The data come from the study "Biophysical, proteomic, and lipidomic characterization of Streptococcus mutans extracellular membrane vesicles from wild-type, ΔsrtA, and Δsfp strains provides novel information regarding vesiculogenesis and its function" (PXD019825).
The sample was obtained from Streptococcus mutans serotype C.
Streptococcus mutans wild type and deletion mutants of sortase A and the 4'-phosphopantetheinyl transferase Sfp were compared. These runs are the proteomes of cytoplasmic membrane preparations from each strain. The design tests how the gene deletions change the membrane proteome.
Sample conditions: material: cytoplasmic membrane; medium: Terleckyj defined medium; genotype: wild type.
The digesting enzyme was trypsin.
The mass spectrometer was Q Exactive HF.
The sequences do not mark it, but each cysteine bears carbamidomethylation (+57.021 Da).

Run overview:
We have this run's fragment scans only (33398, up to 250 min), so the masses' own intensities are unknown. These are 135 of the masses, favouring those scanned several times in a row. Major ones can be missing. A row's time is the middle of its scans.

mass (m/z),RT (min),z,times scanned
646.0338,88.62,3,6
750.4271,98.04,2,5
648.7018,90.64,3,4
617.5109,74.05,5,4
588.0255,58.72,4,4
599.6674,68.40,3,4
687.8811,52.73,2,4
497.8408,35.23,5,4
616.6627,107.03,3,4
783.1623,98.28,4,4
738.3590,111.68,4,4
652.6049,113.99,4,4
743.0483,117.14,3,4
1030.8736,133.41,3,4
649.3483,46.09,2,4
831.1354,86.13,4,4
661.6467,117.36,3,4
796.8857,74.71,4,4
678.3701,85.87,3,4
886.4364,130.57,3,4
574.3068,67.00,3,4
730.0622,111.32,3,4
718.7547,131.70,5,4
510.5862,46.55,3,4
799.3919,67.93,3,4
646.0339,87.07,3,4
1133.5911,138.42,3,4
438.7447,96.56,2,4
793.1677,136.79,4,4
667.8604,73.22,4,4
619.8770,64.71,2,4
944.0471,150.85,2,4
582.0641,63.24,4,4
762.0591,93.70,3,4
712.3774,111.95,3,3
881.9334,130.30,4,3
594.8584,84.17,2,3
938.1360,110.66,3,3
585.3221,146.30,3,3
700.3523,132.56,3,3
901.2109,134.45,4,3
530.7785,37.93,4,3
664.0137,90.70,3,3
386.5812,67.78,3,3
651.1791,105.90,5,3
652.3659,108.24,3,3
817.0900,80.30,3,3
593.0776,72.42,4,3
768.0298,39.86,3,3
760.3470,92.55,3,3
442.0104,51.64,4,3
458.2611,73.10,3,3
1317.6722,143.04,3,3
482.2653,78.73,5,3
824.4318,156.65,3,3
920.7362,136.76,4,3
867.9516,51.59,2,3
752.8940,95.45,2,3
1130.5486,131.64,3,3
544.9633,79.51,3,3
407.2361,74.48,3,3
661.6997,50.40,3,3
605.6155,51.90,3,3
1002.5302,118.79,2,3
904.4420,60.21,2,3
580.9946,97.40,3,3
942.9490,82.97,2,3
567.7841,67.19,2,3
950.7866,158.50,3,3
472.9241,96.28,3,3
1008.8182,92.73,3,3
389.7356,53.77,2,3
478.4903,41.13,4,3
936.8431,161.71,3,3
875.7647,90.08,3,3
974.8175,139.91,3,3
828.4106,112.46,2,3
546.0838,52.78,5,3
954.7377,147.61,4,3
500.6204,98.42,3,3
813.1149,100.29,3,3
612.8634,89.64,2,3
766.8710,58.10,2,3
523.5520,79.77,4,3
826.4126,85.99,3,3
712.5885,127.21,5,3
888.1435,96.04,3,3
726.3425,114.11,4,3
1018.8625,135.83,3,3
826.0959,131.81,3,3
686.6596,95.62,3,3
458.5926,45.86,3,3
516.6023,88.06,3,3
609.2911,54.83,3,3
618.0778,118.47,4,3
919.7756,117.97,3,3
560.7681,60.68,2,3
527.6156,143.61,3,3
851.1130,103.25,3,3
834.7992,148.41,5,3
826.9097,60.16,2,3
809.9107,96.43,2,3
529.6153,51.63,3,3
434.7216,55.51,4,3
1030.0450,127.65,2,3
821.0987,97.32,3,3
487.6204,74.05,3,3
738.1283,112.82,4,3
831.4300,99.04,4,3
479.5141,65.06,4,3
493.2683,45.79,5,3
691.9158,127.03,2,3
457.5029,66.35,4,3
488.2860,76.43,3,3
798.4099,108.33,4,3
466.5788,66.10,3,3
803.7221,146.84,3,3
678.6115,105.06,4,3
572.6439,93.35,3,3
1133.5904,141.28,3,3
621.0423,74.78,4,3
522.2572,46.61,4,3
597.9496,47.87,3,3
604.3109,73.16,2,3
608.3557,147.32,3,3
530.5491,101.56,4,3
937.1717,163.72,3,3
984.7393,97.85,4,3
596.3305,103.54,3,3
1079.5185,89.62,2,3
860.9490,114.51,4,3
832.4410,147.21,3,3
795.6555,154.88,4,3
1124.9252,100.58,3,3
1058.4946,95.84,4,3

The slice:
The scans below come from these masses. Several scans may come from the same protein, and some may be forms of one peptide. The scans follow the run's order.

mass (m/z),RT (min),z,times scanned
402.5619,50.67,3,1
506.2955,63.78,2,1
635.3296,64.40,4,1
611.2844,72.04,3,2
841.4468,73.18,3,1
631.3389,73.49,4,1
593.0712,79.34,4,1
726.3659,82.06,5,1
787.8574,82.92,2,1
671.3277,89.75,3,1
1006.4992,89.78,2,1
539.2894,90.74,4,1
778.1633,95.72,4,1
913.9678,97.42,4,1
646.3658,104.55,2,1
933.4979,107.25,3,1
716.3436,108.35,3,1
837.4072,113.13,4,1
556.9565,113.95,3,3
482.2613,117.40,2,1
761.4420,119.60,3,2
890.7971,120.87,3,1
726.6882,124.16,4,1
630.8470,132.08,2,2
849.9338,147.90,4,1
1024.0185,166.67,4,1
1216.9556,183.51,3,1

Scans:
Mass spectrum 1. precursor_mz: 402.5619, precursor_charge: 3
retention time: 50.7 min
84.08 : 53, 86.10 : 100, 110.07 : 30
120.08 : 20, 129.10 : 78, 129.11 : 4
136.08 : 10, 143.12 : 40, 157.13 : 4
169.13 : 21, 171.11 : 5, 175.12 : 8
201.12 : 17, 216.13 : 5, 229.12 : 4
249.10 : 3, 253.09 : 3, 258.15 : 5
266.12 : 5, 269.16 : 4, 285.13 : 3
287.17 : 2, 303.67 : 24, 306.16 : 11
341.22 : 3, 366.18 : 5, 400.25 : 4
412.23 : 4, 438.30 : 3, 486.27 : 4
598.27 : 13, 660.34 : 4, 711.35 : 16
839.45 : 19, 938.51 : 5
Assigned peaks:
mz,ion
175.12,y1
306.16,y2
598.27,y4
711.35,y5
839.45,y6
938.51,y7
171.11,b2
143.12,a2
438.30,internal IPVK
84.08,imm K-NH3
86.10,imm L/I
129.11,imm R
136.08,imm Y
Top candidate: GIPVKLYEMR
Posterior probability: 99%
Alternative assignments: nothing close
Source protein: Methylenetetrahydrofolate--tRNA-(uracil-5-)-methyltransferase TrmFO (trmFO, P05428)

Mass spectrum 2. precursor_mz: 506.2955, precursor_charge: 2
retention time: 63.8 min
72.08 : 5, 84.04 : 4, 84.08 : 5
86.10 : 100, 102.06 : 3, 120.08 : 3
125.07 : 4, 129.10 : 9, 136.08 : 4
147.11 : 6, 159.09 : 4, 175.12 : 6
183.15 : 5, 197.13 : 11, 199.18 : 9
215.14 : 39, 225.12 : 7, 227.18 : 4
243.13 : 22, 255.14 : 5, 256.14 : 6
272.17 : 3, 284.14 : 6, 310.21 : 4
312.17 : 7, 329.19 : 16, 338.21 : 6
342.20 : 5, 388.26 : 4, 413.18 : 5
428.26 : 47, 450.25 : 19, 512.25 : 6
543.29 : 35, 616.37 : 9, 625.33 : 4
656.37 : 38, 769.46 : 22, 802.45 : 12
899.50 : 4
Assigned peaks:
mz,ion
175.12,y1
272.17,y2
329.19,y3
428.26,y4
543.29,y5
656.37,y6
769.46,y7
243.13,b2
255.14,y2-NH3
312.17,y3-NH3
225.12,b2-H2O
338.21,b3-H2O
102.06,a1
215.14,a2
199.18,internal LI-CO
227.18,internal LI
342.20,internal ILD
72.08,imm V
84.04,imm E-H2O
86.10,imm L/I
Top candidate: ELILDVGPR
Posterior probability: 99%
Alternative assignments: nothing close
Source protein: DegV family protein (IGS65_008460, A0AAX1K1S5)
Probably co-isolated: IPWEVLQK/2 at m/z 506.79, with y1 147.11, y3 388.26, y5 616.37, b5 625.33, y6 802.45, y7 899.50

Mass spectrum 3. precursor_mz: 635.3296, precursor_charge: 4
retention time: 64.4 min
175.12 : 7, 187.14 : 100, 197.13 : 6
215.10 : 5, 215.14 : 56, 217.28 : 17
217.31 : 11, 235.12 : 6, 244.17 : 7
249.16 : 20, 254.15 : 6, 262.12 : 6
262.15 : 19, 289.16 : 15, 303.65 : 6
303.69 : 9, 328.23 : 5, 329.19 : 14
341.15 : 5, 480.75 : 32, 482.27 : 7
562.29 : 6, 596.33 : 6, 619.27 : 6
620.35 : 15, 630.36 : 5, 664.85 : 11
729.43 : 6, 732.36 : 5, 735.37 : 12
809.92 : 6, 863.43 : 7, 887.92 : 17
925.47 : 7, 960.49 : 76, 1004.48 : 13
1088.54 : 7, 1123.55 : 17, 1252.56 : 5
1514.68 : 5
Assigned peaks:
mz,ion
175.12,y1
329.19,y3
620.35,y5
735.37,y6
863.43,y7
960.49,y8
480.75,y8 2+
1123.55,y9
562.29,y9 2+
809.92,y14 2+
215.14,b2
328.23,b3
197.13,b2-H2O
187.14,a2
254.15,internal PVG
Top candidate: TLLYGPM(ox)KPVGLEYPQDYKGPR
Posterior probability: 90%
Alternative assignments: nothing close
Source protein: Methylenetetrahydrofolate--tRNA-(uracil-5-)-methyltransferase TrmFO (trmFO, P05428)

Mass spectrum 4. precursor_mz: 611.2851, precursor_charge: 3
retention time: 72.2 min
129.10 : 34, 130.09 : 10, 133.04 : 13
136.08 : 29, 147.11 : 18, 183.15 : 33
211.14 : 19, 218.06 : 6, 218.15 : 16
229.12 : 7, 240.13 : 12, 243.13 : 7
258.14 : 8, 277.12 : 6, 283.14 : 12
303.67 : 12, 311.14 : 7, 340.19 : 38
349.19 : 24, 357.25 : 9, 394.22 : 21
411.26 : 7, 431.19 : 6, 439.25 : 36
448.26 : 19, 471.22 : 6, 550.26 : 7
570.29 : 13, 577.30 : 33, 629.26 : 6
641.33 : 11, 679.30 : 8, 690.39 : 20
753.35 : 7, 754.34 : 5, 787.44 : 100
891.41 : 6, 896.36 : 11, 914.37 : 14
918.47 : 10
Assigned peaks:
mz,ion
147.11,y1
218.15,y2
349.19,y3
448.26,y4
577.30,y5
690.39,y6
787.44,y7
394.22,y7 2+
918.47,y8
258.14,b2
754.34,b6
914.37,b7
129.10,y1-H2O
130.09,y1-NH3
240.13,b2-H2O
550.26,b4-H2O
679.30,b5-H2O
896.36,b7-H2O
183.15,internal PI-CO
211.14,internal PI
218.06,internal GC
229.12,internal EV
243.13,internal IE
277.12,internal FE
283.14,internal YF-CO
311.14,internal YF
340.19,internal PIE
431.19,internal EVMA
439.25,internal PIEV
471.22,internal MPIE
570.29,internal PIEVM
641.33,internal PIEVMA
133.04,imm C(cam)
136.08,imm Y
Top candidate: EKYFEGCMPIEVMAK
Posterior probability: 99%
Alternative assignments: nothing close
Source protein: Methylenetetrahydrofolate--tRNA-(uracil-5-)-methyltransferase TrmFO (trmFO, P05428)

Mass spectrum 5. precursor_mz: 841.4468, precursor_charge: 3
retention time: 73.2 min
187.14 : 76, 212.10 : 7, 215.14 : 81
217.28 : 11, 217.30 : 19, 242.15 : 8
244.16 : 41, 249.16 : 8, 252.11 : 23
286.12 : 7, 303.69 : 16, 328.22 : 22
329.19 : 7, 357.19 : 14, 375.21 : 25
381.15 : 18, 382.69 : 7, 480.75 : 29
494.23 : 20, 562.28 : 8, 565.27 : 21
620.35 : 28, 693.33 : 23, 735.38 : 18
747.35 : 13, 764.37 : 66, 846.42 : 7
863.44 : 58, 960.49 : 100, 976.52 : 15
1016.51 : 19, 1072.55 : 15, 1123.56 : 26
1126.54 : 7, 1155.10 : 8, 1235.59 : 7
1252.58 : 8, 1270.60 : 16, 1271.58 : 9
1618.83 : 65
Compared with scan 3, the neutral mass is about 15.97 Da lighter. Shared peaks include scan 3's y3, y5, y6, y7, y8, y8 2+, y9 and y9 2+.
Assigned peaks:
mz,ion
329.19,y3
620.35,y5
735.38,y6
863.44,y7
960.49,y8
480.75,y8 2+
1123.56,y9
562.28,y9 2+
1252.58,y10
1618.83,y14
1016.51,y18 2+
215.14,b2
328.22,b3
846.42,y7-NH3
1235.59,y10-NH3
187.14,a2
286.12,internal GPM
357.19,internal PMK
Top candidate: TLLYGPMKPVGLEYPQDYKGPR
Posterior probability: 90%
Alternative assignments: nothing close
Source protein: Methylenetetrahydrofolate--tRNA-(uracil-5-)-methyltransferase TrmFO (trmFO, P05428)
Probably co-isolated: NHELAQAVIQM(ox)GSSSDYTVVMPK/3 at m/z 841.07, with y2 244.16, b2 252.11, y3 375.21, b3 381.15, b4 494.23, b5 565.27, b6 693.33, b7 764.37, b9 976.52, y10 1126.54, y12 1270.60

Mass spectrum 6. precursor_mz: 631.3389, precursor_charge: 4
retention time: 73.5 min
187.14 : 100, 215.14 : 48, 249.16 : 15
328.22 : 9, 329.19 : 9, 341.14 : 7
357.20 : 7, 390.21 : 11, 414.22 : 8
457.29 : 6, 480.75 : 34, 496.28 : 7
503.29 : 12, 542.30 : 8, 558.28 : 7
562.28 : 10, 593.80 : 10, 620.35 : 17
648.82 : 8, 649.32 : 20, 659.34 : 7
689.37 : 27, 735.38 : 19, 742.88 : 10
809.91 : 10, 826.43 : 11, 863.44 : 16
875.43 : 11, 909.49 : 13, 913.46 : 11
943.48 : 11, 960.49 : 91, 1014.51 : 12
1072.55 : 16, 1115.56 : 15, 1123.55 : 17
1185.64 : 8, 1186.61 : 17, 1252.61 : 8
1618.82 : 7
Same neutral mass as scan 5, at another charge and at about the same time. Shared peaks include that scan's y5, y6, y7, y8, y8 2+, y9, y9 2+ and y14.
Assigned peaks:
mz,ion
329.19,y3
457.29,y4
620.35,y5
735.38,y6
863.44,y7
960.49,y8
480.75,y8 2+
1123.55,y9
562.28,y9 2+
1618.82,y14
809.91,y14 2+
215.14,b2
328.22,b3
542.30,b10-NH3 2+
187.14,a2
341.14,internal PQD
357.20,internal PMK
414.22,internal GPMK
496.28,internal PVGLE
659.34,internal PVGLEY
Top candidate: TLLYGPMKPVGLEYPQDYKGPR
Posterior probability: 90%
Alternative assignments: nothing close
Source protein: Methylenetetrahydrofolate--tRNA-(uracil-5-)-methyltransferase TrmFO (trmFO, P05428)

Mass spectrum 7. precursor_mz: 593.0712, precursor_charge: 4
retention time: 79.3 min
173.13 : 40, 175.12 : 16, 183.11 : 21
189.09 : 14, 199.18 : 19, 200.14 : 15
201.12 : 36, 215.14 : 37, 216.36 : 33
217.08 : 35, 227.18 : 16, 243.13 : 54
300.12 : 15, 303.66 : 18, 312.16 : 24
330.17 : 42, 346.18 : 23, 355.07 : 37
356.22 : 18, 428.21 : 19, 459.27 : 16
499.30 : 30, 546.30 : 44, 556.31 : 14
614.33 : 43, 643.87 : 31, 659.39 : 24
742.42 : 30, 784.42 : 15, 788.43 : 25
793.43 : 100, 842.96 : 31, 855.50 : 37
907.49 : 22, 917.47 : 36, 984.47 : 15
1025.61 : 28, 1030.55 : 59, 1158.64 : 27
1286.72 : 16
Assigned peaks:
mz,ion
175.12,y1
499.30,y5
614.33,y6
742.42,y7
855.50,y8
1025.61,y10
1286.72,y12
643.87,y12 2+
Top candidate: SKHFQPMNINFGIIKDLGGPR
Posterior probability: 90%
Alternative assignments: nothing close
Source protein: Methylenetetrahydrofolate--tRNA-(uracil-5-)-methyltransferase TrmFO (trmFO, P05428)

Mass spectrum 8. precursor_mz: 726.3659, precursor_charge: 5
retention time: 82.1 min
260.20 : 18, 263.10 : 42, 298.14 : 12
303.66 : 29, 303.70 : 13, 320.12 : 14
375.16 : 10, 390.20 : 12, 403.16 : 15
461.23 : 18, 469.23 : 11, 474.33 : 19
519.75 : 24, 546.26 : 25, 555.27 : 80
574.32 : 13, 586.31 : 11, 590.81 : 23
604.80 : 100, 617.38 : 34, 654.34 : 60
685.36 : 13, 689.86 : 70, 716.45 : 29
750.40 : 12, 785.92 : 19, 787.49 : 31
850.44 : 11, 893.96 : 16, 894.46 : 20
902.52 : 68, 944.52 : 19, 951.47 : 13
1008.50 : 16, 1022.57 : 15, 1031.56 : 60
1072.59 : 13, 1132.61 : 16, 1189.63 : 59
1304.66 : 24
Assigned peaks:
mz,ion
390.20,y3
461.23,y4
574.32,y5
1072.59,y9
750.40,y13 2+
785.92,y14 2+
850.44,y15 2+
893.96,y16 2+
951.47,y17 2+
1008.50,y18 2+
685.36,b7
469.23,b9 2+
519.75,b10 2+
555.27,b11 2+
604.80,b12 2+
654.34,b13 2+
689.86,b14 2+
546.26,b11-H2O 2+
894.46,y16 2+ isotope
Top candidate: RATADVAHDTAVVAYANDSEAAENLKEQLLANEK
Posterior probability: 99%
Alternative assignments: nothing close
Source protein: DegV family protein (IGS65_008460, A0AAX1K1S5)

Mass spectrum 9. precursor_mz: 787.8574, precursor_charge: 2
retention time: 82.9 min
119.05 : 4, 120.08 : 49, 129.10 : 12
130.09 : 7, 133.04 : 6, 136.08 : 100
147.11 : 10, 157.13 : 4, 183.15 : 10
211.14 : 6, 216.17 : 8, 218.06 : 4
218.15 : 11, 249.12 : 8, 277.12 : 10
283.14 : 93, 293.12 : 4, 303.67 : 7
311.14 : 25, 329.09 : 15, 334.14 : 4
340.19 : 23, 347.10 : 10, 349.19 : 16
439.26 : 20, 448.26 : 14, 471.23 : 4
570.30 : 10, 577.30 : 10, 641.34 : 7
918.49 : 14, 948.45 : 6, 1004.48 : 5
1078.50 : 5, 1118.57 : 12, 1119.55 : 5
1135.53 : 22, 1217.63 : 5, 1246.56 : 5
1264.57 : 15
Relative to scan 4, the neutral mass is about 257.13 Da lighter. Shared peaks include that scan's y1, y2, y3, y4, y5 and y8.
Assigned peaks:
mz,ion
147.11,y1
218.15,y2
349.19,y3
448.26,y4
577.30,y5
918.49,y8
1135.53,y10
1264.57,y11
311.14,b2
129.10,y1-H2O
130.09,y1-NH3
1246.56,y11-H2O
283.14,a2
183.15,internal PI-CO
211.14,internal PI
218.06,internal GC
249.12,internal FE-CO
277.12,internal FE
329.09,internal EGC-H2O
334.14,internal FEG
340.19,internal PIE
347.10,internal EGC
439.26,internal PIEV
471.23,internal MPIE
570.30,internal PIEVM
120.08,imm F
133.04,imm C(cam)
136.08,imm Y
Top candidate: YFEGCMPIEVMAK
Posterior probability: 99%
Alternative assignments: nothing close
Source protein: Methylenetetrahydrofolate--tRNA-(uracil-5-)-methyltransferase TrmFO (trmFO, P05428)

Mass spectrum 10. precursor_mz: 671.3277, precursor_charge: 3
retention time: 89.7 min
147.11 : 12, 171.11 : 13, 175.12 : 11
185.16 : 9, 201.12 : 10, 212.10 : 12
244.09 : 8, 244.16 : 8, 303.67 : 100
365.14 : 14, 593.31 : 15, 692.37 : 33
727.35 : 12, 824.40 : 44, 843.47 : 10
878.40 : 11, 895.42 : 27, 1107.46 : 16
Assigned peaks:
mz,ion
147.11,y1
727.35,y6
824.40,y7
895.42,y8
365.14,b3
878.40,y8-NH3
Top candidate: NSYIDSPNLLAPTFATCK
Posterior probability: 90%
Alternative assignments: nothing close
Source protein: Methylenetetrahydrofolate--tRNA-(uracil-5-)-methyltransferase TrmFO (trmFO, P05428)

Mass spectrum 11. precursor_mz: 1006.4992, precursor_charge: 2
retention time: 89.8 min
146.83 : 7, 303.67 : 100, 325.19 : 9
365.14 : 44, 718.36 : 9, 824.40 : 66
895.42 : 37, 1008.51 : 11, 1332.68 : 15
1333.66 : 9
Same neutral mass as scan 10, at another charge and at about the same time. Recurring here: that scan's b3, y7 and y8.
Assigned peaks:
mz,ion
824.40,y7
895.42,y8
1008.51,y9
1332.68,y12
365.14,b3
325.19,internal PNL
Top candidate: NSYIDSPNLLAPTFATCK
Posterior probability: 90%
Alternative assignments: nothing close
Source protein: Methylenetetrahydrofolate--tRNA-(uracil-5-)-methyltransferase TrmFO (trmFO, P05428)

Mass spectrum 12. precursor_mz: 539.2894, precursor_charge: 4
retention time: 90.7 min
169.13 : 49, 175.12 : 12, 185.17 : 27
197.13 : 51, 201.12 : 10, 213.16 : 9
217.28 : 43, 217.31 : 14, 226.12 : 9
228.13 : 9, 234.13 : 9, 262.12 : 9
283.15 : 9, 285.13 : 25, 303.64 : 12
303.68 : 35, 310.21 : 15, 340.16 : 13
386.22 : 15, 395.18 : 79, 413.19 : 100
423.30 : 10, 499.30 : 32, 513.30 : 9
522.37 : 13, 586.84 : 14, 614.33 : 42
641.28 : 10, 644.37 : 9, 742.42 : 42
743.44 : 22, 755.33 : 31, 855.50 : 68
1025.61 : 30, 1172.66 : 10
Against scan 7, the neutral mass is about 215.13 Da lighter. Shared peaks include scan 7's y1, y5, y6, y7, y8 and y10.
Assigned peaks:
mz,ion
175.12,y1
386.22,y4
499.30,y5
614.33,y6
742.42,y7
855.50,y8
1025.61,y10
513.30,y10 2+
1172.66,y11
586.84,y11 2+
285.13,b2
413.19,b3
641.28,b5
755.33,b6
395.18,b3-H2O
226.12,internal QP
228.13,internal NI
234.13,internal NF-CO
262.12,internal NF
Top candidate: HFQPMNINFGIIKDLGGPR
Posterior probability: 99%
Alternative assignments: nothing close
Source protein: Methylenetetrahydrofolate--tRNA-(uracil-5-)-methyltransferase TrmFO (trmFO, P05428)

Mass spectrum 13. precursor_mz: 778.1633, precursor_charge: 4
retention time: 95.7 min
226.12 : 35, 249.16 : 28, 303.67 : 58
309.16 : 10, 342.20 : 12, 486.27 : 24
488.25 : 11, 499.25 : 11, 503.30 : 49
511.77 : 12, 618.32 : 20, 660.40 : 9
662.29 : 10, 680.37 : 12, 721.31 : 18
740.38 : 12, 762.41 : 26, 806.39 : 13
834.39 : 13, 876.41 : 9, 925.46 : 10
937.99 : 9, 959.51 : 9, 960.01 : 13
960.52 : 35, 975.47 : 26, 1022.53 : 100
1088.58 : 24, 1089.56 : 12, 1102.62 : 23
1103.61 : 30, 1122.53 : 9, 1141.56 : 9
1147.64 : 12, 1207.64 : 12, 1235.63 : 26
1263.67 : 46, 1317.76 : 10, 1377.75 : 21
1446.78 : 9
Assigned peaks:
mz,ion
486.27,y4
762.41,y6
925.46,y7
1022.53,y8
511.77,y8 2+
1263.67,y11
937.99,y17 2+
226.12,b5 3+
876.41,b7
975.47,b8
488.25,b8 2+
1088.58,b9
1235.63,b10
618.32,b10 2+
680.37,y12-NH3 2+
1207.64,a10
499.25,internal PQTTA
Top candidate: RFKDEEAVIFPQTTAIGALPYYITHTK
Posterior probability: 90%
Alternative assignments: nothing close
Source protein: Methylenetetrahydrofolate--tRNA-(uracil-5-)-methyltransferase TrmFO (trmFO, P05428)

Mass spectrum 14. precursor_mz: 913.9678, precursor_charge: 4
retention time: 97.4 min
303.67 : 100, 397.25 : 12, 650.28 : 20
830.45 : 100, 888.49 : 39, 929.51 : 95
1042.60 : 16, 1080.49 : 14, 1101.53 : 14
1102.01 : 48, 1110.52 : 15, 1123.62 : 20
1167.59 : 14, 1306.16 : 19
Assigned peaks:
mz,ion
397.25,y3
830.45,y7
929.51,y8
1042.60,y9
650.28,b6
1080.49,b10
1110.52,b21 2+
1101.53,b21-H2O 2+
1102.01,b21-NH3 2+
Top candidate: DGDYKAPYAVVQLRQDNAAGSLYNIVGFQTHLK as its M+1 isotope
Posterior probability: 45%
Alternative assignments: DGDYKAPYAVVQLRQDNAAGSLYN(deam)IVGFQTHLK - 10%
Source protein: Methylenetetrahydrofolate--tRNA-(uracil-5-)-methyltransferase TrmFO (trmFO, P05428), if the peptide is right

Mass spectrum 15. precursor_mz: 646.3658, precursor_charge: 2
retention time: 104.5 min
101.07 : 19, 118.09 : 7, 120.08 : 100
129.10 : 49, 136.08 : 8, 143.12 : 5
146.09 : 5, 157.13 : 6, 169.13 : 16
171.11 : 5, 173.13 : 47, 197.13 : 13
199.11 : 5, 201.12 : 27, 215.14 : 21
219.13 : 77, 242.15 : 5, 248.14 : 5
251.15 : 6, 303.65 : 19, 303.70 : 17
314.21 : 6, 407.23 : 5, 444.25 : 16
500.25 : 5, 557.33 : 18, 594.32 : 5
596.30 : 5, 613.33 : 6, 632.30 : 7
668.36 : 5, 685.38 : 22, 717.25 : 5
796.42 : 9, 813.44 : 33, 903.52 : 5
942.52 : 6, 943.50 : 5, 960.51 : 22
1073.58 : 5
Assigned peaks:
mz,ion
118.09,y1
219.13,y2
201.12,b2
444.25,b4
557.33,b5
685.38,b6
813.44,b7
407.23,b7 2+
960.51,b8
314.21,y3-H2O
668.36,b6-NH3
796.42,b7-NH3
942.52,b8-H2O
173.13,a2
197.13,internal LT-H2O
215.14,internal LT
242.15,internal LQ
101.07,imm Q
120.08,imm F
Top candidate: SLKDLQQFLTV
Posterior probability: 99%
Alternative assignments: nothing close
Source protein: Methylenetetrahydrofolate--tRNA-(uracil-5-)-methyltransferase TrmFO (trmFO, P05428)

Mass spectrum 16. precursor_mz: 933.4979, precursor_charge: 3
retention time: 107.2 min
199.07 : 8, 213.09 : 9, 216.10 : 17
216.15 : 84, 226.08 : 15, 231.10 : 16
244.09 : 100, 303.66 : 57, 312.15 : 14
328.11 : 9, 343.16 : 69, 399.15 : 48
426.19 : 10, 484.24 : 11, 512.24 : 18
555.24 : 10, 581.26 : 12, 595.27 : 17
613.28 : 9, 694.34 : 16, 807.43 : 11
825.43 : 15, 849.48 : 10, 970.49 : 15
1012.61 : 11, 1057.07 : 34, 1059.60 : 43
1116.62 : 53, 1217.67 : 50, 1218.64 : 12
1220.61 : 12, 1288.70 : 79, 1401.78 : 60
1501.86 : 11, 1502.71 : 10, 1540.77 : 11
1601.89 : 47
Assigned peaks:
mz,ion
1059.60,y10
1116.62,y11
1217.67,y12
1288.70,y13
1401.78,y14
1601.89,y16
1057.07,y21 2+
244.09,b2
343.16,b3
226.08,b2-H2O
426.19,b4-H2O
555.24,b5-H2O
216.10,a2
213.09,internal PD
231.10,internal TE
328.11,internal PDD
399.15,internal PDDA
512.24,internal PDDAI
613.28,internal PDDAIT
Top candidate: NEVTEIPDDAITVIATGPLTSDSLAKK
Posterior probability: 90%
Alternative assignments: nothing close
Source protein: Methylenetetrahydrofolate--tRNA-(uracil-5-)-methyltransferase TrmFO (trmFO, P05428)

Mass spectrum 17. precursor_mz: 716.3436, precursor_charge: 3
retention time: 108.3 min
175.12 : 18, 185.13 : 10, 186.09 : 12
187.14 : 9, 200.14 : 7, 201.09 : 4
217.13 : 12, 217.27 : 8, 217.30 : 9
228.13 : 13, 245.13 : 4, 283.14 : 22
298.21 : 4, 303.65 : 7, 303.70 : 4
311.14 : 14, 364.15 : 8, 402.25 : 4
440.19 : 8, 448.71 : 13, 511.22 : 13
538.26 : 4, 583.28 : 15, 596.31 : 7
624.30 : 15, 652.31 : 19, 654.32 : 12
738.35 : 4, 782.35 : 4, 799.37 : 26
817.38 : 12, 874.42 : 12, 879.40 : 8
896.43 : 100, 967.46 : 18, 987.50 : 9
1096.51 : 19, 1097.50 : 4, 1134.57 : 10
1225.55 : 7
Assigned peaks:
mz,ion
175.12,y1
538.26,y4
652.31,y5
799.37,y6
896.43,y7
448.71,y7 2+
967.46,y8
1096.51,y9
1225.55,y10
311.14,b2
440.19,b3
511.22,b4
624.30,b5
782.35,y6-NH3
879.40,y7-NH3
283.14,a2
596.31,a5
185.13,internal AL
186.09,internal NA
200.14,internal IN-CO
201.09,internal EA
217.13,internal PF-CO
228.13,internal IN
245.13,internal PF
298.21,internal ALI
364.15,internal YEA
Top candidate: FYEALINAEEAPFNSFER
Posterior probability: 99%
Alternative assignments: nothing close
Source protein: Methylenetetrahydrofolate--tRNA-(uracil-5-)-methyltransferase TrmFO (trmFO, P05428)

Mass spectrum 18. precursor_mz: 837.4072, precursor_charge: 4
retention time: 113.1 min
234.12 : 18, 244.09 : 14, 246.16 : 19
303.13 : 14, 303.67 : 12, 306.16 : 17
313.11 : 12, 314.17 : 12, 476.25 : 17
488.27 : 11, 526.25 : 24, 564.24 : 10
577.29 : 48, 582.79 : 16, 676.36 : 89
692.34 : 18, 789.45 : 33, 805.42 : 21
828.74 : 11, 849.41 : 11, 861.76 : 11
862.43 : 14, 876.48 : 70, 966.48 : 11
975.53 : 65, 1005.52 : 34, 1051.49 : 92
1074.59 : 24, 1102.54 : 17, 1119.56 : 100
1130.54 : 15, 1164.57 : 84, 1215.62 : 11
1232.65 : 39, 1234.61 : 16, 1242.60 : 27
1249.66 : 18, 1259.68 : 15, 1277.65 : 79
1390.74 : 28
Assigned peaks:
mz,ion
306.16,y2
564.24,y4
692.34,y5
805.42,y6
975.53,y8
488.27,y8 2+
1074.59,y9
1259.68,y11
1119.56,y20 2+
303.13,b3
862.43,b8
314.17,internal AEL
Top candidate: TSNFAELVCSN(deam)SFRGDSLTNAVGLLKEEMR
Posterior probability: 25%
Alternative assignments: TSNFAELVCSNSFRGDSLTNAVGLLKEEMR as its M+1 isotope - 10%
Source protein: Methylenetetrahydrofolate--tRNA-(uracil-5-)-methyltransferase TrmFO (trmFO, P05428), if the peptide is right

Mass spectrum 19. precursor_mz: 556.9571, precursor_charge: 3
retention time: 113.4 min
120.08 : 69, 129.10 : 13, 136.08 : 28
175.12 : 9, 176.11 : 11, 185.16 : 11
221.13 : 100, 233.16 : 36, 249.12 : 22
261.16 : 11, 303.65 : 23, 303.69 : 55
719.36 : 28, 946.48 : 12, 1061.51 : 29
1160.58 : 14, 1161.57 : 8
Assigned peaks:
mz,ion
175.12,y1
719.36,y5
946.48,y7
1061.51,y8
1160.58,y9
249.12,b2
221.13,a2
233.16,internal FL-CO
261.16,internal FL
120.08,imm F
136.08,imm Y
Top candidate: TFFLVDNLYHLMR
Posterior probability: 99%
Alternative assignments: nothing close
Source protein: DegV family protein (IGS65_008460, A0AAX1K1S5)

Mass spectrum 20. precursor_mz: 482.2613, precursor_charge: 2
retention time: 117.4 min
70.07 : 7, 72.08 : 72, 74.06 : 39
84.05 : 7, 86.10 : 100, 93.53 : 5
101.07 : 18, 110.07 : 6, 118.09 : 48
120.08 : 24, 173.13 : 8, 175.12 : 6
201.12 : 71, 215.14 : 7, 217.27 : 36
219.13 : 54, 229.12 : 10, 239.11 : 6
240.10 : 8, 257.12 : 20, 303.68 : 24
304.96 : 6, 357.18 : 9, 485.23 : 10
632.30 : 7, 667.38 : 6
Against scan 15, this peptide measures about 328.21 Da lighter. The peaks in common include scan 15's y1 and y2. Shifted by that mass: scan 15's b5 to 229.12 (b2 here), b6 to 357.18 (b3 here), b7 to 485.23 (b4 here), b8 to 632.30 (b5 here).
Assigned peaks:
mz,ion
118.09,y1
219.13,y2
229.12,b2
357.18,b3
485.23,b4
632.30,b5
201.12,a2
215.14,internal LT
257.12,internal QQ
72.08,imm V
74.06,imm T
84.05,imm Q-NH3
86.10,imm L/I
101.07,imm Q
120.08,imm F
Top candidate: DLQQFLTV
Posterior probability: 99%
Alternative assignments: nothing close
Source protein: Methylenetetrahydrofolate--tRNA-(uracil-5-)-methyltransferase TrmFO (trmFO, P05428)

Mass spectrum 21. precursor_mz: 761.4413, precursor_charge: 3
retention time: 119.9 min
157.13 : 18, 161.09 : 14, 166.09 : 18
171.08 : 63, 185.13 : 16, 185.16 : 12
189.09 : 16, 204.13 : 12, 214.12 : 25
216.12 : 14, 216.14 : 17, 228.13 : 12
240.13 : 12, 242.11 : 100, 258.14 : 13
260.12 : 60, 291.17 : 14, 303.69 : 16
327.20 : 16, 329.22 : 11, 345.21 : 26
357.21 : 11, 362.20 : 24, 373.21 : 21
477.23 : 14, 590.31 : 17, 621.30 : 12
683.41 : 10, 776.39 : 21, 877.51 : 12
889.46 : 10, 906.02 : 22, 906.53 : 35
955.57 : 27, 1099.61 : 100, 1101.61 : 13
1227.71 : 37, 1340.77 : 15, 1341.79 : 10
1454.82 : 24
Assigned peaks:
mz,ion
204.13,y2
291.17,y3
362.20,y4
477.23,y5
590.31,y6
776.39,y7
889.46,y8
1099.61,y10
1227.71,y11
1340.77,y12
1454.82,y13
877.51,y16 2+
906.02,y17 2+
955.57,y18 2+
189.09,b2
260.12,b3
373.21,b4
171.08,b2-H2O
242.11,b3-H2O
161.09,a2
345.21,a4
157.13,internal AI-CO
185.13,internal AI
214.12,internal VN
228.13,internal NI
240.13,internal GSL-H2O
258.14,internal GSL
327.20,internal LVN
357.21,internal IVGS
906.53,y17 2+ isotope
Top candidate: TSAIVGSLVNIKPLLWLDASGK
Posterior probability: 99%
Alternative assignments: nothing close
Source protein: DegV family protein (IGS65_008460, A0AAX1K1S5)

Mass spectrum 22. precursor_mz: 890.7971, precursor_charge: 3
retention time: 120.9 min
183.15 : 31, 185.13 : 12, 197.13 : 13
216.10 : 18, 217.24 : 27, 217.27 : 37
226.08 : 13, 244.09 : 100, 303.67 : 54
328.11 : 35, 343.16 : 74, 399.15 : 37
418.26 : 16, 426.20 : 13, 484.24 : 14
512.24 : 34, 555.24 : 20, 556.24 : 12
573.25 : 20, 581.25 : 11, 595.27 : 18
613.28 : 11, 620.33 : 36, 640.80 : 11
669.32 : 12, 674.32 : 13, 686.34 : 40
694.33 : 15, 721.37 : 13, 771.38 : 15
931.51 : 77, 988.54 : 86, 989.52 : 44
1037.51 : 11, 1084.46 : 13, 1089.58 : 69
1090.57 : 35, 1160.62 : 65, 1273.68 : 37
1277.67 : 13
Against scan 16, the neutral mass is about 128.10 Da lighter. Recurring here: that scan's b2 and b3. Shifted by that mass: scan 16's y10 to 931.51 (y9 here), y11 to 988.54 (y10 here), y12 to 1089.58 (y11 here), y13 to 1160.62 (y12 here), y14 to 1273.68 (y13 here).
Assigned peaks:
mz,ion
418.26,y4
620.33,y6
721.37,y7
931.51,y9
988.54,y10
1089.58,y11
1160.62,y12
1273.68,y13
244.09,b2
343.16,b3
573.25,b5
686.34,b6
1084.46,b10
226.08,b2-H2O
426.20,b4-H2O
555.24,b5-H2O
669.32,b6-NH3
216.10,a2
185.13,internal AI
328.11,internal PDD
399.15,internal PDDA
512.24,internal PDDAI
613.28,internal PDDAIT
Top candidate: NEVTEIPDDAITVIATGPLTSDSLAK
Posterior probability: 99%
Alternative assignments: nothing close
Source protein: Methylenetetrahydrofolate--tRNA-(uracil-5-)-methyltransferase TrmFO (trmFO, P05428)

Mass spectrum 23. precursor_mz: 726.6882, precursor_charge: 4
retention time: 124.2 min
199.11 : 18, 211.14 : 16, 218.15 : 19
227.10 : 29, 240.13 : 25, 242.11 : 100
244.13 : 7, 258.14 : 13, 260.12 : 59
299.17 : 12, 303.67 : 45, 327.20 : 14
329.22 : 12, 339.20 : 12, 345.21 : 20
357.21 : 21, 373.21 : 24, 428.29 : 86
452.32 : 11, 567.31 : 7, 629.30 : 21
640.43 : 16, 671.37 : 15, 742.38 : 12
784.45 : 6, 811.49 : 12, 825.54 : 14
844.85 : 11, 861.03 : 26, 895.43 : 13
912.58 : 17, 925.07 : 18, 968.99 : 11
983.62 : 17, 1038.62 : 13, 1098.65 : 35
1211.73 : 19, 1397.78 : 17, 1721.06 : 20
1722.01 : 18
Relative to scan 21, the neutral mass is about 621.42 Da heavier. Recurring here: scan 21's b3 and b4. Moved by the same mass: that scan's y2 to 825.54 (y8 here), y3 to 912.58 (y9 here), y4 to 983.62 (y10 here), y5 to 1098.65 (y11 here), y6 to 1211.73 (y12 here).
Assigned peaks:
mz,ion
218.15,y2
428.29,y4
640.43,y6
825.54,y8
912.58,y9
983.62,y10
1098.65,y11
1211.73,y12
1721.06,y16
861.03,y16 2+
925.07,y17 2+
1038.62,y19 2+
811.49,y23 3+
260.12,b3
373.21,b4
242.11,b3-H2O
345.21,a4
211.14,internal PL
240.13,internal GSL-H2O
244.13,internal VGS
258.14,internal GSL
327.20,internal LVN
357.21,internal IVGS
452.32,internal IKPL
Top candidate: TSAIVGSLVNIKPLLWLDASGKLVPIAK
Posterior probability: 99%
Alternative assignments: nothing close
Source protein: DegV family protein (IGS65_008460, A0AAX1K1S5)

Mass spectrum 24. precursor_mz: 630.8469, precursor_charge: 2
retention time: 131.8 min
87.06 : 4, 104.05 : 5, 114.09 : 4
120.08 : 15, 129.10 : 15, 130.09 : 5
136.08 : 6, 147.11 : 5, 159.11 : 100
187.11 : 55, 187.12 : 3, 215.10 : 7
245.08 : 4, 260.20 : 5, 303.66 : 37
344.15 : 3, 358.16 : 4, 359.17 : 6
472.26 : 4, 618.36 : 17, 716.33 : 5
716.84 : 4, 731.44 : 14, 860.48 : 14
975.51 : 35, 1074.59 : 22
Assigned peaks:
mz,ion
147.11,y1
260.20,y2
618.36,y5
731.44,y6
860.48,y7
975.51,y8
1074.59,y9
187.11,b2
129.10,y1-H2O
130.09,y1-NH3
159.11,a2
215.10,internal VD
245.08,internal DE
344.15,internal VDE
358.16,internal DEL
359.17,internal LMN
87.06,imm N
104.05,imm M
Top candidate: SVVDELMNLIK
Posterior probability: 99%
Alternative assignments: nothing close
Source protein: Putative gluconeogenesis factor (IGS65_001805, A0AAX1K403)

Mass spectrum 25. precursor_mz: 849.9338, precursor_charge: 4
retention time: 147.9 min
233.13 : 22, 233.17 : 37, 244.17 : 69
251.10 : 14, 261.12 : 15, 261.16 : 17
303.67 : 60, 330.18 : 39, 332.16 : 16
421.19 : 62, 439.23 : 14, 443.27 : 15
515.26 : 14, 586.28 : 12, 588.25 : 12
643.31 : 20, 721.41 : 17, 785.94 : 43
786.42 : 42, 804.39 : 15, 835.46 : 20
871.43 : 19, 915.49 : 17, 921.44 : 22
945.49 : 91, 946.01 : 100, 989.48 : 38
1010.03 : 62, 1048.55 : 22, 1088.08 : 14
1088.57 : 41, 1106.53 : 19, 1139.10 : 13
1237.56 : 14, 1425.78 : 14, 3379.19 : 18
Assigned peaks:
mz,ion
721.41,y15 2+
785.94,y16 2+
835.46,y17 2+
945.49,y19 2+
1010.03,y20 2+
1088.08,y22 2+
439.23,b4
586.28,b5
804.39,b7
989.48,b9
Top candidate: NPNLFFAGQMTGVEGYVESAASGLVAGINAVRR as its M+1 isotope
Posterior probability: 90%
Alternative assignments: nothing close
Source protein: Methylenetetrahydrofolate--tRNA-(uracil-5-)-methyltransferase TrmFO (trmFO, P05428)

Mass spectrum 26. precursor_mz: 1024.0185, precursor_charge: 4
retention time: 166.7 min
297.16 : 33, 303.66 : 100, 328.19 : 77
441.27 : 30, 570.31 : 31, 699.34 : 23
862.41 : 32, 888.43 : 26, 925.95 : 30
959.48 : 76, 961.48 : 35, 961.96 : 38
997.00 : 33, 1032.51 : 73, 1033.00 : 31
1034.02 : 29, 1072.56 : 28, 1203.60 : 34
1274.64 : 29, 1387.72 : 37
Assigned peaks:
mz,ion
1072.56,y10
1203.60,y11
1274.64,y12
1387.72,y13
925.95,y18 2+
961.48,y19 2+
997.00,y20 2+
1032.51,y21 2+
328.19,b3
441.27,b4
570.31,b5
699.34,b6
862.41,b7
959.48,b8
888.43,y17-H2O 2+
297.16,internal PQA
Top candidate: DIVLEEYPQASIEIVDTLAAAGGEGYLAMLAAQAREEGK as its M+1 isotope
Posterior probability: 90%
Alternative assignments: nothing close
Source protein: DegV family protein (IGS65_008460, A0AAX1K1S5)

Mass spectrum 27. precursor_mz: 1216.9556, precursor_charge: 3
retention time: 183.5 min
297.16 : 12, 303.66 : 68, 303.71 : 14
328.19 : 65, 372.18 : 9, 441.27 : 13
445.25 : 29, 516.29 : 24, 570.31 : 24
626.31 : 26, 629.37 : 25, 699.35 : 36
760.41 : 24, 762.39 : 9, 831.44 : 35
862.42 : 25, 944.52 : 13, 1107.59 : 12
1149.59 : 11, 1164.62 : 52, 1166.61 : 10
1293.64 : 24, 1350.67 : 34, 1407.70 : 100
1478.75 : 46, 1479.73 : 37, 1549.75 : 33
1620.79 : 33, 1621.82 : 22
Assigned peaks:
mz,ion
445.25,y4
516.29,y5
629.37,y6
760.41,y7
831.44,y8
944.52,y9
1107.59,y10
1164.62,y11
1350.67,y13
1407.70,y14
1478.75,y15
1620.79,y17
328.19,b3
441.27,b4
570.31,b5
699.35,b6
862.42,b7
297.16,internal PQA
626.31,internal PQASIE
Top candidate: DIVLEEYPQASIEIVDTLAAAGGEGYLAMLAAQAR
Posterior probability: 99%
Alternative assignments: nothing close
Source protein: DegV family protein (IGS65_008460, A0AAX1K1S5)

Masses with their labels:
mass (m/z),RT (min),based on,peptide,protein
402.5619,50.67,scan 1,GIPVKLYEMR,trmFO
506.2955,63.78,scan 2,ELILDVGPR,DegV family protein (A0AAX1K1S5)
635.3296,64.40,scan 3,TLLYGPM(ox)KPVGLEYPQDYKGPR,trmFO
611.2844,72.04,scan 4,EKYFEGCMPIEVMAK,trmFO
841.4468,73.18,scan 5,TLLYGPMKPVGLEYPQDYKGPR,trmFO
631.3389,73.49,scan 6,TLLYGPMKPVGLEYPQDYKGPR,trmFO
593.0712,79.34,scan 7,SKHFQPMNINFGIIKDLGGPR,trmFO
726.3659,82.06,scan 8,RATADVAHDTAVVAYANDSEAAENLKEQLLANEK,DegV family protein (A0AAX1K1S5)
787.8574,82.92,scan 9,YFEGCMPIEVMAK,trmFO
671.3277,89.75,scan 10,NSYIDSPNLLAPTFATCK,trmFO
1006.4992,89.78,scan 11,NSYIDSPNLLAPTFATCK,trmFO
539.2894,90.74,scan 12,HFQPMNINFGIIKDLGGPR,trmFO
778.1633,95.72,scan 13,RFKDEEAVIFPQTTAIGALPYYITHTK,trmFO
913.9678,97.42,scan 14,DGDYKAPYAVVQLRQDNAAGSLYNIVGFQTHLK as its M+1 isotope (only a guess),"trmFO, if the peptide is right"
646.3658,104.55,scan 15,SLKDLQQFLTV,trmFO
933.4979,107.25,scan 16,NEVTEIPDDAITVIATGPLTSDSLAKK,trmFO
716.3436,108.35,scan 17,FYEALINAEEAPFNSFER,trmFO
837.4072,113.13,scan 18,TSNFAELVCSN(deam)SFRGDSLTNAVGLLKEEMR (only a guess),"trmFO, if the peptide is right"
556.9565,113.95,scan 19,TFFLVDNLYHLMR,DegV family protein (A0AAX1K1S5)
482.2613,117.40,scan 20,DLQQFLTV,trmFO
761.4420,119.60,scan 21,TSAIVGSLVNIKPLLWLDASGK,DegV family protein (A0AAX1K1S5)
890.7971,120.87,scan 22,NEVTEIPDDAITVIATGPLTSDSLAK,trmFO
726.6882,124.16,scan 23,TSAIVGSLVNIKPLLWLDASGKLVPIAK,DegV family protein (A0AAX1K1S5)
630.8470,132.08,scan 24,SVVDELMNLIK,Putative gluconeogenesis factor (A0AAX1K403)
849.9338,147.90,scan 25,NPNLFFAGQMTGVEGYVESAASGLVAGINAVRR as its M+1 isotope,trmFO
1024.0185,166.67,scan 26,DIVLEEYPQASIEIVDTLAAAGGEGYLAMLAAQAREEGK as its M+1 isotope,DegV family protein (A0AAX1K1S5)
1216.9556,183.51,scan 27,DIVLEEYPQASIEIVDTLAAAGGEGYLAMLAAQAR,DegV family protein (A0AAX1K1S5)

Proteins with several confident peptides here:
- Scans 1, 3, 4, 5, 6, 7, 9, 10, 11, 12, 13, 15, 16, 17, 20, 22 and 25: 14 peptides of Methylenetetrahydrofolate--tRNA-(uracil-5-)-methyltransferase TrmFO (trmFO, P05428). These scans cover residues 26-35, 121-147, 203-235, 240-261, 322-419 and 434-444 of its 444 residues. Scans 14 and 18 may belong here too.
- Scans 2, 8, 19, 21, 23, 26 and 27: 7 peptides of DegV family protein (IGS65_008460, A0AAX1K1S5). These scans cover residues 105-143, 150-158, 161-173, 180-207 and 221-254 of its 286 residues.